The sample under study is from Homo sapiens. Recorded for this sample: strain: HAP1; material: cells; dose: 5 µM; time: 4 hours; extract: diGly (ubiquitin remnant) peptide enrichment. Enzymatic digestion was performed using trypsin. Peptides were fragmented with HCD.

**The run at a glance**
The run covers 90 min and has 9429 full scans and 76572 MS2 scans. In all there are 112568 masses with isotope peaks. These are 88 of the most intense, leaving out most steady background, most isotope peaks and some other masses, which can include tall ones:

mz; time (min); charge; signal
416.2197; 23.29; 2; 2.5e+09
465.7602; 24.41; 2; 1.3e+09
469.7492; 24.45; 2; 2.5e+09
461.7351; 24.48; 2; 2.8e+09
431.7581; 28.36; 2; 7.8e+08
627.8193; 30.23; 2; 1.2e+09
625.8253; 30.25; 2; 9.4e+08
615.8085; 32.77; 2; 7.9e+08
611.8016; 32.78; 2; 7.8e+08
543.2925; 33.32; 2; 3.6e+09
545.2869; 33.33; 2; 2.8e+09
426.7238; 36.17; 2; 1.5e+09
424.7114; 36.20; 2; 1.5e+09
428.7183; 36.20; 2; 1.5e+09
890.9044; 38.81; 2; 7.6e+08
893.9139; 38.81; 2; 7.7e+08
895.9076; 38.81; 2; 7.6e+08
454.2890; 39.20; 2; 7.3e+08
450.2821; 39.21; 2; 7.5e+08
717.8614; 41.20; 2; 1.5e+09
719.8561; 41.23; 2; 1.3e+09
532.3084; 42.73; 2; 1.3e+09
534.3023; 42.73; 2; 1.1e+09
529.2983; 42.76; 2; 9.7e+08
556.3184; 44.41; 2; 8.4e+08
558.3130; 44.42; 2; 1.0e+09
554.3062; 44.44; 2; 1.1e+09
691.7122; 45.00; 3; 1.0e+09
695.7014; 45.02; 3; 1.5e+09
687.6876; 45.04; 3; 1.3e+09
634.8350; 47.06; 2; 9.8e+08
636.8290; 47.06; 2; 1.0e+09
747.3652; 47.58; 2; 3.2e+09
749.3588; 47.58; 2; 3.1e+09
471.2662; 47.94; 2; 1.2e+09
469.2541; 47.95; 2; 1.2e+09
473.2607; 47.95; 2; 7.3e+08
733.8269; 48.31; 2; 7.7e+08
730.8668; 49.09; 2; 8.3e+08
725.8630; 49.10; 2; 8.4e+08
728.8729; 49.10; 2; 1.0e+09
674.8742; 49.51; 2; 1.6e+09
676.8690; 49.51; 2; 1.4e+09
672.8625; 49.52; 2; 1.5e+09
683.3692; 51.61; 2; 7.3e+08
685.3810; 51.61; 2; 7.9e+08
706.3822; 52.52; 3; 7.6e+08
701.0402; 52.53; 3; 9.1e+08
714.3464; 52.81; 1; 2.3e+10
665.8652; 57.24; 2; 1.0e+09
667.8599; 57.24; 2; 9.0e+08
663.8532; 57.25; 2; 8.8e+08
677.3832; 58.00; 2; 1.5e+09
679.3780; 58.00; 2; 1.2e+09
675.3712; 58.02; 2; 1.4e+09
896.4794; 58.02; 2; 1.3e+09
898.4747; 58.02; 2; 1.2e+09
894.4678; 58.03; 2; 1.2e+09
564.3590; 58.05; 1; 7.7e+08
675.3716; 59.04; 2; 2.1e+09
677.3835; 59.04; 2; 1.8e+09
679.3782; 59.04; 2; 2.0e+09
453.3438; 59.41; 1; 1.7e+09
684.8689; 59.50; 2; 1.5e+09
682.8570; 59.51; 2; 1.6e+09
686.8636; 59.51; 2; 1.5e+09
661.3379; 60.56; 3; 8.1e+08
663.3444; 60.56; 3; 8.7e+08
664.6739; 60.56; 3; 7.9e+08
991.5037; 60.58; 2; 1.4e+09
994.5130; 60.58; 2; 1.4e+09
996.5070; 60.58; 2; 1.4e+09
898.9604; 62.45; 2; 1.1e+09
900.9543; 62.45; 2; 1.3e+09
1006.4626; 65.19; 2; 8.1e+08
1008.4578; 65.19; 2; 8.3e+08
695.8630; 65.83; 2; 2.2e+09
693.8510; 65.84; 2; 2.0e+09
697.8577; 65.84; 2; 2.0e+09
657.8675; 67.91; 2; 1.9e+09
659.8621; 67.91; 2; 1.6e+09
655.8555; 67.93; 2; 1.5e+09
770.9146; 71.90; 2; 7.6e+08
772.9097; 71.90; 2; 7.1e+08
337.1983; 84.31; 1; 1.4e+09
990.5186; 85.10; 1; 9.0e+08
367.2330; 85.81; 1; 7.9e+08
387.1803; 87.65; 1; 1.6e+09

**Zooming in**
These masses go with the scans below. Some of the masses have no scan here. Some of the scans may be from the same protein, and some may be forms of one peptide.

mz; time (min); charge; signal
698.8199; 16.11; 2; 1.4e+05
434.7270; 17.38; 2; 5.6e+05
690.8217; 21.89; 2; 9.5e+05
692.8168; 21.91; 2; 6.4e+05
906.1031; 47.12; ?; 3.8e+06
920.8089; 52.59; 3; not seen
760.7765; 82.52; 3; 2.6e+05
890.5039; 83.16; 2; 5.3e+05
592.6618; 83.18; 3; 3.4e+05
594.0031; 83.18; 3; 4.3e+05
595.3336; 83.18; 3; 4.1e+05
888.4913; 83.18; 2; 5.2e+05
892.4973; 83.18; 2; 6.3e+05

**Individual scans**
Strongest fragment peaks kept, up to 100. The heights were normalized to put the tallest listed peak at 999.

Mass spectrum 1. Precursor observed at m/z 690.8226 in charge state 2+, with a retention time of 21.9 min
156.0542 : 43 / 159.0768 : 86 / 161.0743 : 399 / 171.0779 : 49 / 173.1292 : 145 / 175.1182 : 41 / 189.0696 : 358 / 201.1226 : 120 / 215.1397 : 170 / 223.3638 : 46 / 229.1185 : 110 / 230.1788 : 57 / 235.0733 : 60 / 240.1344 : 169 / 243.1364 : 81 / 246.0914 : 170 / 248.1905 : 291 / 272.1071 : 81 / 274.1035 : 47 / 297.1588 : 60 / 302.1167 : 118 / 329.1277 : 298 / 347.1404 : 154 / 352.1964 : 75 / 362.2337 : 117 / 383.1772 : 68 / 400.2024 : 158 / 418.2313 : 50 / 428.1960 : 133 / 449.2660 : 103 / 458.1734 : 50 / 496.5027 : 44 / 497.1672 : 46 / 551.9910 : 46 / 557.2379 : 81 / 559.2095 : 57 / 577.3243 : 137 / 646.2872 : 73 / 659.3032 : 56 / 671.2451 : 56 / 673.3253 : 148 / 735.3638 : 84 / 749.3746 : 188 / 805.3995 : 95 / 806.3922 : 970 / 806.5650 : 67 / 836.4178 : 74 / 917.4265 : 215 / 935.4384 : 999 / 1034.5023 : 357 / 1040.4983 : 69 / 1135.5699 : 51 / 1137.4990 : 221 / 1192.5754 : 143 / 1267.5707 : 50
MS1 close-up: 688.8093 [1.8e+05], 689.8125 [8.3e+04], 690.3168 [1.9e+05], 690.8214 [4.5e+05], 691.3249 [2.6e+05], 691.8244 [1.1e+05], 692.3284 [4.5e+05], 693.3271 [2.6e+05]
Fragment matches: y9 = 935.4384 | y8 = 806.3922 | a2 = 161.0743 | b2 = 189.0696 | y10 = 1034.5023 | b4-H2O = 329.1277 | y2 = 248.1905 | y9-H2O = 917.4265 | y7 = 749.3746 | b3 = 246.0914 | b4 = 347.1404 | int TV-CO = 173.1292 | y12 = 1192.5754 | y5 = 577.3243 | b5-H2O = 428.1960 | int TV = 201.1226 | y3 = 362.2337 | int VE = 229.1185 | y4 = 449.2660 | int GT = 159.0768 | b6-H2O = 557.2379 | y2-H2O = 230.1788
Proposed peptides:
* GMGTVEGGDQSNPK[Label:2H(4)] (high, 99%)

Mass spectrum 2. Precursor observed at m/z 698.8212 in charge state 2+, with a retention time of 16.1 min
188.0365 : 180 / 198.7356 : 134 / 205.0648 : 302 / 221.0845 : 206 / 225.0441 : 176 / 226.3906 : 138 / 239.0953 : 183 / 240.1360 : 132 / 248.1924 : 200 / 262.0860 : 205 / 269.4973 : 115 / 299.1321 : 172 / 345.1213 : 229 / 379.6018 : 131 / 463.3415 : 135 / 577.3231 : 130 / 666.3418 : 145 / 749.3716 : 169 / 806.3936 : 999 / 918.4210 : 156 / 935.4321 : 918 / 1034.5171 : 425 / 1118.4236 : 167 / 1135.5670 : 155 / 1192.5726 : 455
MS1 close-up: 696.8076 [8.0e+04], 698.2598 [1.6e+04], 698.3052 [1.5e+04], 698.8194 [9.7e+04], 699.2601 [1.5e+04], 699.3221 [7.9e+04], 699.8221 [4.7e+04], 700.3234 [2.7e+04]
Compared with scan 1, the neutral mass is about 16.00 Da heavier. Recurring here: that scan's y2, y5, y7, y8, y9, y10 and y12. Moved by the same mass: that scan's b2 to 205.0648, b3 to 262.0860.
Fragment matches: y8 = 806.3936 | y9 = 935.4321 | y12 = 1192.5726 | y10 = 1034.5171 | b2 = 205.0648 | b4-H2O = 345.1213 | b3 = 262.0860 | y2 = 248.1924 | y7 = 749.3716 | y9-NH3 = 918.4210 | y11 = 1135.5670 | y5 = 577.3231
Proposed peptides:
* GM[Oxidation]GTVEGGDQSNPK[Label:2H(4)] (high, 99%)

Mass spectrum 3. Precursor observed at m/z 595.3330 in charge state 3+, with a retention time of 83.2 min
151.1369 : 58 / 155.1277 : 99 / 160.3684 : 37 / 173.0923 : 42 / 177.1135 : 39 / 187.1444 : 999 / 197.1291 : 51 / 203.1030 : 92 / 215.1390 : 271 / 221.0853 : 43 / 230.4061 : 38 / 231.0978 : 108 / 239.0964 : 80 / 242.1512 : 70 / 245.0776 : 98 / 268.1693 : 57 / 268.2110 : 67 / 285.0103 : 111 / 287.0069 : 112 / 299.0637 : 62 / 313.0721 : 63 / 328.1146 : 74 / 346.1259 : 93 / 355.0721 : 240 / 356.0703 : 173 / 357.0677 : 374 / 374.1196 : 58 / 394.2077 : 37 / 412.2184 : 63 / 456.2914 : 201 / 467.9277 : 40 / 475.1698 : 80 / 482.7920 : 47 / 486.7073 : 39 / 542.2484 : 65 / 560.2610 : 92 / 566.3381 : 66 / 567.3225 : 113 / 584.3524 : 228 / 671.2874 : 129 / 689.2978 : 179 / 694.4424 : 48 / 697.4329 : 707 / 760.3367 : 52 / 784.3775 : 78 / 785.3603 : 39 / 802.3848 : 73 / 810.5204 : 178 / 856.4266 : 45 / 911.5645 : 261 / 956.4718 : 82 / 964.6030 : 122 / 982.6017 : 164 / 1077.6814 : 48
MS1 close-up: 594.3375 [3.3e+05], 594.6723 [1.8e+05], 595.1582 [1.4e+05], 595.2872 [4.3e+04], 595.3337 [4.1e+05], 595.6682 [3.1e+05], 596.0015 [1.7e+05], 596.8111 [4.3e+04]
Fragment matches: a2 = 187.1444 | y6 = 697.4329 | b2 = 215.1390 | y8 = 911.5645 | y5 = 584.3524 | y4 = 456.2914 | b6 = 689.2978 | y7 = 810.5204 | y9 = 982.6017 | b6-H2O = 671.2874 | y5-NH3 = 567.3225 | int TE = 231.0978 | y1 = 155.1277 | int ED = 245.0776 | int TED = 346.1259 | b5 = 560.2610 | int TE-CO = 203.1030 | int TEDE = 475.1698 | b7-H2O = 784.3775 | int TED-H2O = 328.1146 | b7 = 802.3848 | int LQ = 242.1512 | y2 = 268.2110 | y5-H2O = 566.3381 | b5-H2O = 542.2484 | int EDE = 374.1196 | b2-H2O = 197.1291 | y10-H2O = 1077.6814 | int AT = 173.0923
Proposed peptides:
* TLTEDEIATILQSTLK[Label:13C(6)15N(2)] (high, 99%)

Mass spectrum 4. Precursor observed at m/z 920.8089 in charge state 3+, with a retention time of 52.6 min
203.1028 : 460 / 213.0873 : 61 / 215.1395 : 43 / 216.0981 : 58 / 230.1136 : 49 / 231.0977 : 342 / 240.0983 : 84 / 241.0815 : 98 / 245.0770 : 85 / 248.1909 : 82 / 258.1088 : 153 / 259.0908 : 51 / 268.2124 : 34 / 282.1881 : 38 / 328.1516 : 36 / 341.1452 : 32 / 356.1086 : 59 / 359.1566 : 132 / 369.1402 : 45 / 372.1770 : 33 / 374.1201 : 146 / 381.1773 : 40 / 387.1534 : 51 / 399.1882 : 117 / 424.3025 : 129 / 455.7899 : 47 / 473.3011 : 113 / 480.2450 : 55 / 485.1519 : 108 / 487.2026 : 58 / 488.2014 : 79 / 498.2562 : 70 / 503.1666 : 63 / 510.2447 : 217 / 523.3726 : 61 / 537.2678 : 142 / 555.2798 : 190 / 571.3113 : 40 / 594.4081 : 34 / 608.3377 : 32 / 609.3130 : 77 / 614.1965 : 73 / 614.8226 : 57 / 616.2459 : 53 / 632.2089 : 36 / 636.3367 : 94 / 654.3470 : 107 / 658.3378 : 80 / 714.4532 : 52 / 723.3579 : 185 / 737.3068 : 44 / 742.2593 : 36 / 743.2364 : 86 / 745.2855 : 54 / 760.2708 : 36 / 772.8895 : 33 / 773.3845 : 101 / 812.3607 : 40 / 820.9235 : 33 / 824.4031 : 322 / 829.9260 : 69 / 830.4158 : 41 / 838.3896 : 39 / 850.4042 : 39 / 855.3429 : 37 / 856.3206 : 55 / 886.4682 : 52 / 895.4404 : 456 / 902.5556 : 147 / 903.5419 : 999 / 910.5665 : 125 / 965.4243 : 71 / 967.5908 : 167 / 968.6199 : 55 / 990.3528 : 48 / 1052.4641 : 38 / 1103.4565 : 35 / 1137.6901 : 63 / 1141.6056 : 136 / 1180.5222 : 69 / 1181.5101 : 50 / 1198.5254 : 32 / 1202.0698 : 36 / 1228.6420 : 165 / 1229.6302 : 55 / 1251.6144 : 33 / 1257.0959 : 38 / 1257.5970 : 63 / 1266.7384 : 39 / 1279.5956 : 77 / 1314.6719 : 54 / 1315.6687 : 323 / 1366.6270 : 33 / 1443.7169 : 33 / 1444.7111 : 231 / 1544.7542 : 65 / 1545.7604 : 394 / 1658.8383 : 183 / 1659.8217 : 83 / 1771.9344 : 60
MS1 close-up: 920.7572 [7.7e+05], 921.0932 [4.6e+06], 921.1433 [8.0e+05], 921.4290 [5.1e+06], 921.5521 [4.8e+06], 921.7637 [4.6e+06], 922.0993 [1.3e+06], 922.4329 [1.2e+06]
Fragment matches: y9 = 967.5908 | y8 = 910.5665 | y4 = 473.3011 | y2 = 248.1909 | b11 = 1279.5956 | b8 = 965.4243 | b10 = 1180.5222 | b23++ 13C = 1257.5970 | y11 = 1137.6901 | y6 = 714.4532 | y8++ = 455.7899 | b6 = 737.3068 | b14++ = 812.3607 | b7 = 850.4042 | y12 = 1266.7384 | b23++ = 1257.0959 | b9 = 1052.4641 | b12 = 1366.6270
Proposed peptides:
* TR[Label:13C(6)]EDNDLDSQVSQEGLGPVLQPQPK[Label:2H(4)] (fairly high, 90%)

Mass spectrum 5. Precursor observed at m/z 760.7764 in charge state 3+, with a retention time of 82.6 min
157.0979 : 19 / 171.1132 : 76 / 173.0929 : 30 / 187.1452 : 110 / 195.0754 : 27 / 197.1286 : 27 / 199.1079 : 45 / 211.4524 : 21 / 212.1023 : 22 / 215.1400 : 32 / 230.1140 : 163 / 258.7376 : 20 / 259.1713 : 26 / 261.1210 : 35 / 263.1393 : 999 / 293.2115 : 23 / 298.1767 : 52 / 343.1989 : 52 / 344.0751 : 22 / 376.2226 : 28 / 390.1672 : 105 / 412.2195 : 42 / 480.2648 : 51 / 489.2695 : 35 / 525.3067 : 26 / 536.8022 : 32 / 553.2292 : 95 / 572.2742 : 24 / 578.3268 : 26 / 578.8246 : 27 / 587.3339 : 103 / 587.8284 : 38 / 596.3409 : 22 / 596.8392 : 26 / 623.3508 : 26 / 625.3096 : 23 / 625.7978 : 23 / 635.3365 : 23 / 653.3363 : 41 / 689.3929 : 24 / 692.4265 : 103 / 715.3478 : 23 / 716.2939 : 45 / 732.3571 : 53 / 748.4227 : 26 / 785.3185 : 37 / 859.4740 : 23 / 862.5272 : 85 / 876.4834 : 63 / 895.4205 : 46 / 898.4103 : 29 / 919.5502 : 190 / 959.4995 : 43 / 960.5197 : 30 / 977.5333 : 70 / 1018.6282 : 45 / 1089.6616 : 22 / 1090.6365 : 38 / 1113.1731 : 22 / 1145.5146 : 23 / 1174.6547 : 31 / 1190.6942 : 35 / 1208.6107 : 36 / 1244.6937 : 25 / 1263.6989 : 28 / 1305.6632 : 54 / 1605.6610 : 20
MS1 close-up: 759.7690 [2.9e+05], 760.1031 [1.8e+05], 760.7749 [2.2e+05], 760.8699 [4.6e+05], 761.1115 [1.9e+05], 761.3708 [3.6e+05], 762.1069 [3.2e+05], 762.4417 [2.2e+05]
Fragment matches: y10 = 919.5502 | y13-NH3++ = 587.3339 | y7 = 692.4265 | y9 = 862.5272 | a2 = 171.1132 | b9 = 977.5333 | b8 = 876.4834 | int LQT = 343.1989 | y11 = 1018.6282 | b2 = 199.1079 | y13 = 1190.6942 | b11-NH3 = 1174.6547 | b9-NH3 = 960.5197 | b7 = 748.4227 | b12-H2O = 1244.6937 | b6 = 635.3365 | y3 = 293.2115 | y12 = 1089.6616
Proposed peptides:
* TPPPELLQTLTAVGGIGQLTAAK[Label:2H(4)] (high, 99%)

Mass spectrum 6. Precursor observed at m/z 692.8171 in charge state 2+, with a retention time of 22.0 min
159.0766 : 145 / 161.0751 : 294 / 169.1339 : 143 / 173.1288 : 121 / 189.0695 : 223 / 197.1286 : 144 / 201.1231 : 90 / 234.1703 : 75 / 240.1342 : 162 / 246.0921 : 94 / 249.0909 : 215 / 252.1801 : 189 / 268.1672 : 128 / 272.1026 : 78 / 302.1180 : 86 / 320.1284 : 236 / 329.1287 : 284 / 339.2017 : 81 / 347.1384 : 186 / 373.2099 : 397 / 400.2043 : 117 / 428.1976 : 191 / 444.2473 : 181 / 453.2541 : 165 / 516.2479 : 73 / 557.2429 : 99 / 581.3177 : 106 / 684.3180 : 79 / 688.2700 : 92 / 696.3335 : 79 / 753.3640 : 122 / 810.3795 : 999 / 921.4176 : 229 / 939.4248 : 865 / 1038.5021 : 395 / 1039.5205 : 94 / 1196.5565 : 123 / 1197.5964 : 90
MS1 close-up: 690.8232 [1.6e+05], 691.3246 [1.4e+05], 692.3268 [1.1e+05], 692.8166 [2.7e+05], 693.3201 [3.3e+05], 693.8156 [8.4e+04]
Compared with scan 1, this peptide measures about 3.99 Da heavier. Shared peaks include that scan's b2, b3 and b4. Shifted by that mass: that scan's y2 to 252.1801, y4 to 453.2541, y5 to 581.3177, y7 to 753.3640, y8 to 810.3795.
Fragment matches: y8 = 810.3795 | y9 = 939.4248 | y10 = 1038.5021 | a2 = 161.0751 | b4-H2O = 329.1287 | y9-H2O = 921.4176 | b2 = 189.0695 | b5-H2O = 428.1976 | y2 = 252.1801 | b4 = 347.1384 | y4 = 453.2541 | int GT = 159.0766 | y12 = 1196.5565 | y7 = 753.3640 | int TV-CO = 173.1288 | y5 = 581.3177 | b6-H2O = 557.2429 | b3 = 246.0921 | int TV = 201.1231 | y6 = 696.3335 | y2-H2O = 234.1703
Proposed peptides:
* GMGTVEGGDQSNPK[Label:13C(6)15N(2)] (high, 99%)

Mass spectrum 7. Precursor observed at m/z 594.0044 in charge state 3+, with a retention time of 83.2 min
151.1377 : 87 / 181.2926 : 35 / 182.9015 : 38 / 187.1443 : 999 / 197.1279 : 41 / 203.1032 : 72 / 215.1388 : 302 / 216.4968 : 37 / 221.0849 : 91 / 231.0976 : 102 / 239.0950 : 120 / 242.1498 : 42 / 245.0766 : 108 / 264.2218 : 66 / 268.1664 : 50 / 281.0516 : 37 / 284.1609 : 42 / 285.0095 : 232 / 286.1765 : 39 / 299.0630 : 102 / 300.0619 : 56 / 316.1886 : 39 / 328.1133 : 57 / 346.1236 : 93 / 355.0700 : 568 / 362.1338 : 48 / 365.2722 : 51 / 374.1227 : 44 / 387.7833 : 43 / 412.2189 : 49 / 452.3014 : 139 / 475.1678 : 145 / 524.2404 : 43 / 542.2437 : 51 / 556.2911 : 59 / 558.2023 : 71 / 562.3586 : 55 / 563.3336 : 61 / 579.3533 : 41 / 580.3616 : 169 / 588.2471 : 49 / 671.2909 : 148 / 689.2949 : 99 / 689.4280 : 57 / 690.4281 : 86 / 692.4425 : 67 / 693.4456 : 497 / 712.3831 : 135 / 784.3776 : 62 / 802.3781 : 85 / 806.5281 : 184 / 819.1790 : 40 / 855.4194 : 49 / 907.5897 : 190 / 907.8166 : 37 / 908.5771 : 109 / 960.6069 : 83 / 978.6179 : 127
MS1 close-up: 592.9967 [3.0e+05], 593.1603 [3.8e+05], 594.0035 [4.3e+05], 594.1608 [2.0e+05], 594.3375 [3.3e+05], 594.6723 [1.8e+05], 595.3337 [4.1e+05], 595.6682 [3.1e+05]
Relative to scan 3, the neutral mass is about 3.99 Da lighter. Recurring here: that scan's b2, b6 and b7. Shifted by that mass: scan 3's y1 to 151.1377, y2 to 264.2218, y4 to 452.3014, y5 to 580.3616, y6 to 693.4456.
Fragment matches: a2 = 187.1443 | y6 = 693.4456 | b2 = 215.1388 | y8 = 907.5897 | y7 = 806.5281 | y5 = 580.3616 | b6-H2O = 671.2909 | int TEDE = 475.1678 | y4 = 452.3014 | y9 = 978.6179 | int ED = 245.0766 | int TE = 231.0976 | b6 = 689.2949 | int TED = 346.1236 | y1 = 151.1377 | b7 = 802.3781 | y9-H2O = 960.6069 | int TE-CO = 203.1032 | y2 = 264.2218 | b7-H2O = 784.3776 | y5-NH3 = 563.3336 | int TED-H2O = 328.1133 | y5-H2O = 562.3586 | b5-H2O = 542.2437 | y3 = 365.2722 | int IAT-H2O = 268.1664 | b8-H2O = 855.4194 | int LQ = 242.1498 | b2-H2O = 197.1279 | b3 = 316.1886 | int IAT = 286.1765
Proposed peptides:
* TLTEDEIATILQSTLK[Label:2H(4)] (high, 99%)

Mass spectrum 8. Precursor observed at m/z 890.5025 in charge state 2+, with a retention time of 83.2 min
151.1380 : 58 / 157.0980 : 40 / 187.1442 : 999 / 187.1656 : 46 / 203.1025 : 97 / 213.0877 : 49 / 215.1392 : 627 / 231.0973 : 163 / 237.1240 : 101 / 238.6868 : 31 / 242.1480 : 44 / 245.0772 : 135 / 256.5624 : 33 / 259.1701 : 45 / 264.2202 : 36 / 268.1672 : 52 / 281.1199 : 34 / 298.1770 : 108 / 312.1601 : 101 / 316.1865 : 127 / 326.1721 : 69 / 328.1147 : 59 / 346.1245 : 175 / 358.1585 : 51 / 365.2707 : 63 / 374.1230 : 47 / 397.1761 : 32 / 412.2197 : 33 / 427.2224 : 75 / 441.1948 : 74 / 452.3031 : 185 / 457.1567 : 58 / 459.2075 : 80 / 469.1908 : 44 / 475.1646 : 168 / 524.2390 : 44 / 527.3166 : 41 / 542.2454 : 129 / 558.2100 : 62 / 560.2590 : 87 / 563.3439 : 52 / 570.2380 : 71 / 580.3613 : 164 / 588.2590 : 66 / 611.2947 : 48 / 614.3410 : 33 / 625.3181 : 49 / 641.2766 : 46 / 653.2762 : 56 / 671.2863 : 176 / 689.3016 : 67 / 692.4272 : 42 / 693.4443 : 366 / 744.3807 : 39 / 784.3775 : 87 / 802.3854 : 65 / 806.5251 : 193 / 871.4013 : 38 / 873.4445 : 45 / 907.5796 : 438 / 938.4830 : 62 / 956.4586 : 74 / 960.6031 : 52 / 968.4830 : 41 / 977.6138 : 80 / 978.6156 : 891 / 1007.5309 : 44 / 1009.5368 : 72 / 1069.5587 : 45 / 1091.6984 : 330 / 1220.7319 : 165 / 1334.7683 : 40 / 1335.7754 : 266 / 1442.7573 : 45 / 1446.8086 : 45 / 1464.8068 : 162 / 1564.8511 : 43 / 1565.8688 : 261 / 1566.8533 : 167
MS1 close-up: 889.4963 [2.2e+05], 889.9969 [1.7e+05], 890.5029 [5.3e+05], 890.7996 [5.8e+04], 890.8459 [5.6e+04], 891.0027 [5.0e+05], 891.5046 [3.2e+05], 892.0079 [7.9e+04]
Same neutral mass as scan 7, in a different charge state and at about the same time. Shared peaks include scan 7's y2, y3, y4, y5, y6, y7, y8 and y9.
Fragment matches: a2 = 187.1442 | y9 = 978.6156 | b2 = 215.1392 | y8 = 907.5796 | y6 = 693.4443 | y10 = 1091.6984 | y12 = 1335.7754 | y14 = 1565.8688 | y7 = 806.5251 | y4 = 452.3031 | b6-H2O = 671.2863 | int TED = 346.1245 | int TEDE = 475.1646 | y11 = 1220.7319 | y5 = 580.3613 | int TE = 231.0973 | y13 = 1464.8068 | int ED = 245.0772 | b5-H2O = 542.2454 | b3 = 316.1865 | b3-H2O = 298.1770 | int TE-CO = 203.1025 | b7-H2O = 784.3775 | b5 = 560.2590 | int LTED = 459.2075 | b4-H2O = 427.2224 | b9-H2O = 956.4586 | b6 = 689.3016 | b7 = 802.3854 | y3 = 365.2707 | int TED-H2O = 328.1147 | y1 = 151.1380 | y9-H2O = 960.6031 | int DEI = 358.1585 | int TE-H2O = 213.0877 | int EDE = 374.1230 | y13-H2O = 1446.8086 | int LQ = 242.1480 | y2 = 264.2202
Proposed peptides:
* TLTEDEIATILQSTLK[Label:2H(4)] (high, 99%)

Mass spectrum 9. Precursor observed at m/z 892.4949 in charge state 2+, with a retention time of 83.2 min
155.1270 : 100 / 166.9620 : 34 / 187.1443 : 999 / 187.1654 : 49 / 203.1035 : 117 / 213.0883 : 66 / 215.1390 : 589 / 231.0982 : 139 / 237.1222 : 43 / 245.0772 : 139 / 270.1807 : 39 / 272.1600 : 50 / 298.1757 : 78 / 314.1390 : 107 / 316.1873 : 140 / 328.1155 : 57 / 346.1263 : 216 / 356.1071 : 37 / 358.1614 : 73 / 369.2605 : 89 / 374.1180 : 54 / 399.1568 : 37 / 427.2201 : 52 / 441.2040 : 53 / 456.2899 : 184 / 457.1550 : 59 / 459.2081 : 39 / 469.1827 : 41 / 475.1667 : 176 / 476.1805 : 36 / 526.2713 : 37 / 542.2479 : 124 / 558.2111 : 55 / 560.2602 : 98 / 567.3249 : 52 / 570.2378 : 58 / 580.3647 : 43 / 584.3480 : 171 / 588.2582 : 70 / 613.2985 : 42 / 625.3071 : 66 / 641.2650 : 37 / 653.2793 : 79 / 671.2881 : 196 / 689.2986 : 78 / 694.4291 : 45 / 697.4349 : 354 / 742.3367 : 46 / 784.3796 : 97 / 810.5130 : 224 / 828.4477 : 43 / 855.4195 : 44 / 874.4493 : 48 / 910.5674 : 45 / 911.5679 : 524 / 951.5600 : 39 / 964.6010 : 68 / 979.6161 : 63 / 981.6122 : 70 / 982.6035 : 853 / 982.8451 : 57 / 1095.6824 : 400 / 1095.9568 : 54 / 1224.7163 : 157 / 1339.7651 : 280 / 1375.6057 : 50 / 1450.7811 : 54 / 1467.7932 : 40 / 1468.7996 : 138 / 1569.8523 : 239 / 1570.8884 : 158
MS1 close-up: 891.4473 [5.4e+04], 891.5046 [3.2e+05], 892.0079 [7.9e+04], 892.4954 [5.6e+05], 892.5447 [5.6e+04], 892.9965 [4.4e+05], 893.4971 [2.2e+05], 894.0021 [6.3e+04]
Same neutral mass as scan 3, in a different charge state and at about the same time. Recurring here: scan 3's b6, y1, y4, y5, y6, y7, y8 and y9.
Fragment matches: a2 = 187.1443 | y9 = 982.6035 | b2 = 215.1390 | y8 = 911.5679 | y10 = 1095.6824 | y6 = 697.4349 | y12 = 1339.7651 | y14 = 1569.8523 | y7 = 810.5130 | int TED = 346.1263 | b6-H2O = 671.2881 | y4 = 456.2899 | int TEDE = 475.1667 | y5 = 584.3480 | y11 = 1224.7163 | b3 = 316.1873 | int ED = 245.0772 | int TE = 231.0982 | y13 = 1468.7996 | b5-H2O = 542.2479 | int TE-CO = 203.1035 | y1 = 155.1270 | b5 = 560.2602 | b7-H2O = 784.3796 | y3 = 369.2605 | b6 = 689.2986 | b3-H2O = 298.1757 | int DEI = 358.1614 | y9-H2O = 964.6010 | int TE-H2O = 213.0883 | int TED-H2O = 328.1155 | y13-H2O = 1450.7811 | int EDE = 374.1180 | b4-H2O = 427.2201 | y5-NH3 = 567.3249 | b8-H2O = 855.4195 | int LTED = 459.2081 | int EDE-H2O = 356.1071
Proposed peptides:
* TLTEDEIATILQSTLK[Label:13C(6)15N(2)] (high, 99%)

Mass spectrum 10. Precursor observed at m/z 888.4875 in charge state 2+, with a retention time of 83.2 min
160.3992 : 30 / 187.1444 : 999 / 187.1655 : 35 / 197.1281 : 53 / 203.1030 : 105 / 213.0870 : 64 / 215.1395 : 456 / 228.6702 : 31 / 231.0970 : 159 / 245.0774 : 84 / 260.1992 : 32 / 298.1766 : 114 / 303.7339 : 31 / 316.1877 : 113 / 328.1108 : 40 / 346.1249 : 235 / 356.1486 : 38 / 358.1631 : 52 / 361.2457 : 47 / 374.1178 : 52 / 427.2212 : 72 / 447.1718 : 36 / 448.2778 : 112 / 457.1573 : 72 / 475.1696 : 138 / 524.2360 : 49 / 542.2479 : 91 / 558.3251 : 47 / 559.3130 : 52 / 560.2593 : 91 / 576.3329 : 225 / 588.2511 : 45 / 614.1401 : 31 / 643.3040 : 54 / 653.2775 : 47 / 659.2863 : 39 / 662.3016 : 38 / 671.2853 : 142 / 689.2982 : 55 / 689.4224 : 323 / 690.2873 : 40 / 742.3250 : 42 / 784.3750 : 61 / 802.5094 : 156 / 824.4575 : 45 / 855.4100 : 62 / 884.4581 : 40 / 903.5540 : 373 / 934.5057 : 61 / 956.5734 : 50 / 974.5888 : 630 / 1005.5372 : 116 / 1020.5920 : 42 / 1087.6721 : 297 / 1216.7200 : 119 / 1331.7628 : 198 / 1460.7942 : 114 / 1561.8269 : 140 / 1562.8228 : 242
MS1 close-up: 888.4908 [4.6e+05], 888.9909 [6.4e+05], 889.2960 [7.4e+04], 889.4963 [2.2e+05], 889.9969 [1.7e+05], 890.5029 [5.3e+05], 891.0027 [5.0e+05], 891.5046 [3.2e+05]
Relative to scan 8, the neutral mass is about 4.03 Da lighter. Shared peaks include scan 8's b2, b3, b5 and b6. Shifted by that mass: scan 8's y3 to 361.2457, y4 to 448.2778, y5 to 576.3329, y6 to 689.4224, y7 to 802.5094.
Fragment matches: a2 = 187.1444 | y9 = 974.5888 | b2 = 215.1395 | y8 = 903.5540 | y6 = 689.4224 | y10 = 1087.6721 | y14 13C = 1562.8228 | int TED = 346.1249 | y5 = 576.3329 | y12 = 1331.7628 | int TE = 231.0970 | y7 = 802.5094 | b6-H2O = 671.2853 | y14 = 1561.8269 | int TEDE = 475.1696 | y11 = 1216.7200 | y13 = 1460.7942 | b3-H2O = 298.1766 | b3 = 316.1877 | y4 = 448.2778 | int TE-CO = 203.1030 | b5 = 560.2593 | b5-H2O = 542.2479 | int ED = 245.0774 | b4-H2O = 427.2212 | int TE-H2O = 213.0870 | b8-H2O = 855.4100 | b7-H2O = 784.3750 | b6 = 689.2982 | b2-H2O = 197.1281 | int EDE = 374.1178 | int DEI = 358.1631 | y5-NH3 = 559.3130 | y9-H2O = 956.5734 | y3 = 361.2457 | y5-H2O = 558.3251 | y2 = 260.1992
Proposed peptides:
* TLTEDEIATILQSTLK (high, 99%)

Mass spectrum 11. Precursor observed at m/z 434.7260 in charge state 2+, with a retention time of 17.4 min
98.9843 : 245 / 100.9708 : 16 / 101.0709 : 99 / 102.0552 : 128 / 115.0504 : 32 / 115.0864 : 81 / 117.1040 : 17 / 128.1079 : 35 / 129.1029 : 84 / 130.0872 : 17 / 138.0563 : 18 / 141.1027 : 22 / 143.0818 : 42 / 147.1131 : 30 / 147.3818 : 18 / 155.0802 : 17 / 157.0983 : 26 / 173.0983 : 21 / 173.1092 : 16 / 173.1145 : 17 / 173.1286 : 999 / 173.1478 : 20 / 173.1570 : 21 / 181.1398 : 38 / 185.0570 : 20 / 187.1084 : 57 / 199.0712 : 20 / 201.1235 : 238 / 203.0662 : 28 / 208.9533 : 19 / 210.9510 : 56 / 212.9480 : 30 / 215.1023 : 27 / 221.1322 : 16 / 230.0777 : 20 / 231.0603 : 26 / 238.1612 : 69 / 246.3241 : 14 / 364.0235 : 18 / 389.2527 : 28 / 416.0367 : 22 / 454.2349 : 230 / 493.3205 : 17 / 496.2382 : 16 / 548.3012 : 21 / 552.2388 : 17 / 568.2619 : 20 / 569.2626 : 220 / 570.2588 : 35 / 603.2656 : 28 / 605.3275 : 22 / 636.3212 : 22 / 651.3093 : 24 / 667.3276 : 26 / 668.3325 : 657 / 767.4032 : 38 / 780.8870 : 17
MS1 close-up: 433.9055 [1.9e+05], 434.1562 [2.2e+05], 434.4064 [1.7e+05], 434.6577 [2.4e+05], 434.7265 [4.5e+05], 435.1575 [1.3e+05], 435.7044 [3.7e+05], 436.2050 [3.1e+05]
Fragment matches: a2 = 173.1286 | y6 = 668.3325 | b2 = 201.1235 | y4 = 454.2349 | y5 = 569.2626 | Imm-E = 102.0552 | y2 = 238.1612 | int VD-CO = 187.1084 | y7 = 767.4032 | y1 = 181.1398 | int DS = 203.0662 | int VD = 215.1023 | y6-NH3 = 651.3093 | int DS-H2O = 185.0570 | y5-NH3 = 552.2388 | y2-NH3 = 221.1322
Proposed peptides:
* TVVDSEGR[Label:13C(6)] (high, 99%)

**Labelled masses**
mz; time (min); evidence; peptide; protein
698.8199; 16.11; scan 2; GM[Oxidation]GTVEGGDQSNPK[Label:2H(4)]; TCOF1
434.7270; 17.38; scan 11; TVVDSEGR[Label:13C(6)]; HAX1
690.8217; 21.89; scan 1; GMGTVEGGDQSNPK[Label:2H(4)]; TCOF1
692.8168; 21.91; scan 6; GMGTVEGGDQSNPK[Label:13C(6)15N(2)]; TCOF1
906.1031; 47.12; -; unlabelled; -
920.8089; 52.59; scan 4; TR[Label:13C(6)]EDNDLDSQVSQEGLGPVLQPQPK[Label:2H(4)]; HAX1
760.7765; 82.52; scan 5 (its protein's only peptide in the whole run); TPPPELLQTLTAVGGIGQLTAAK[Label:2H(4)]; HTT (rests on one peptide)
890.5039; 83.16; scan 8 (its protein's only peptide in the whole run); TLTEDEIATILQSTLK[Label:2H(4)]; STK4 (rests on one peptide)
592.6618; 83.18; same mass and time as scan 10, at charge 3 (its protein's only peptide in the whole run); TLTEDEIATILQSTLK; STK4 (rests on one peptide)
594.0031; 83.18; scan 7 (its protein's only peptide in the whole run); TLTEDEIATILQSTLK[Label:2H(4)]; STK4 (rests on one peptide)
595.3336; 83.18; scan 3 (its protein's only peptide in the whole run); TLTEDEIATILQSTLK[Label:13C(6)15N(2)]; STK4 (rests on one peptide)
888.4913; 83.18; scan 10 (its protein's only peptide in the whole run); TLTEDEIATILQSTLK; STK4 (rests on one peptide)
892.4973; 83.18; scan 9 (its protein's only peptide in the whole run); TLTEDEIATILQSTLK[Label:13C(6)15N(2)]; STK4 (rests on one peptide)

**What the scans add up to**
- Scans 4 and 11: 2 peptides of HCLS1-associated protein X-1 (HAX1, O00165). These scans cover residues 181-205 and 228-235 of its 279 residues.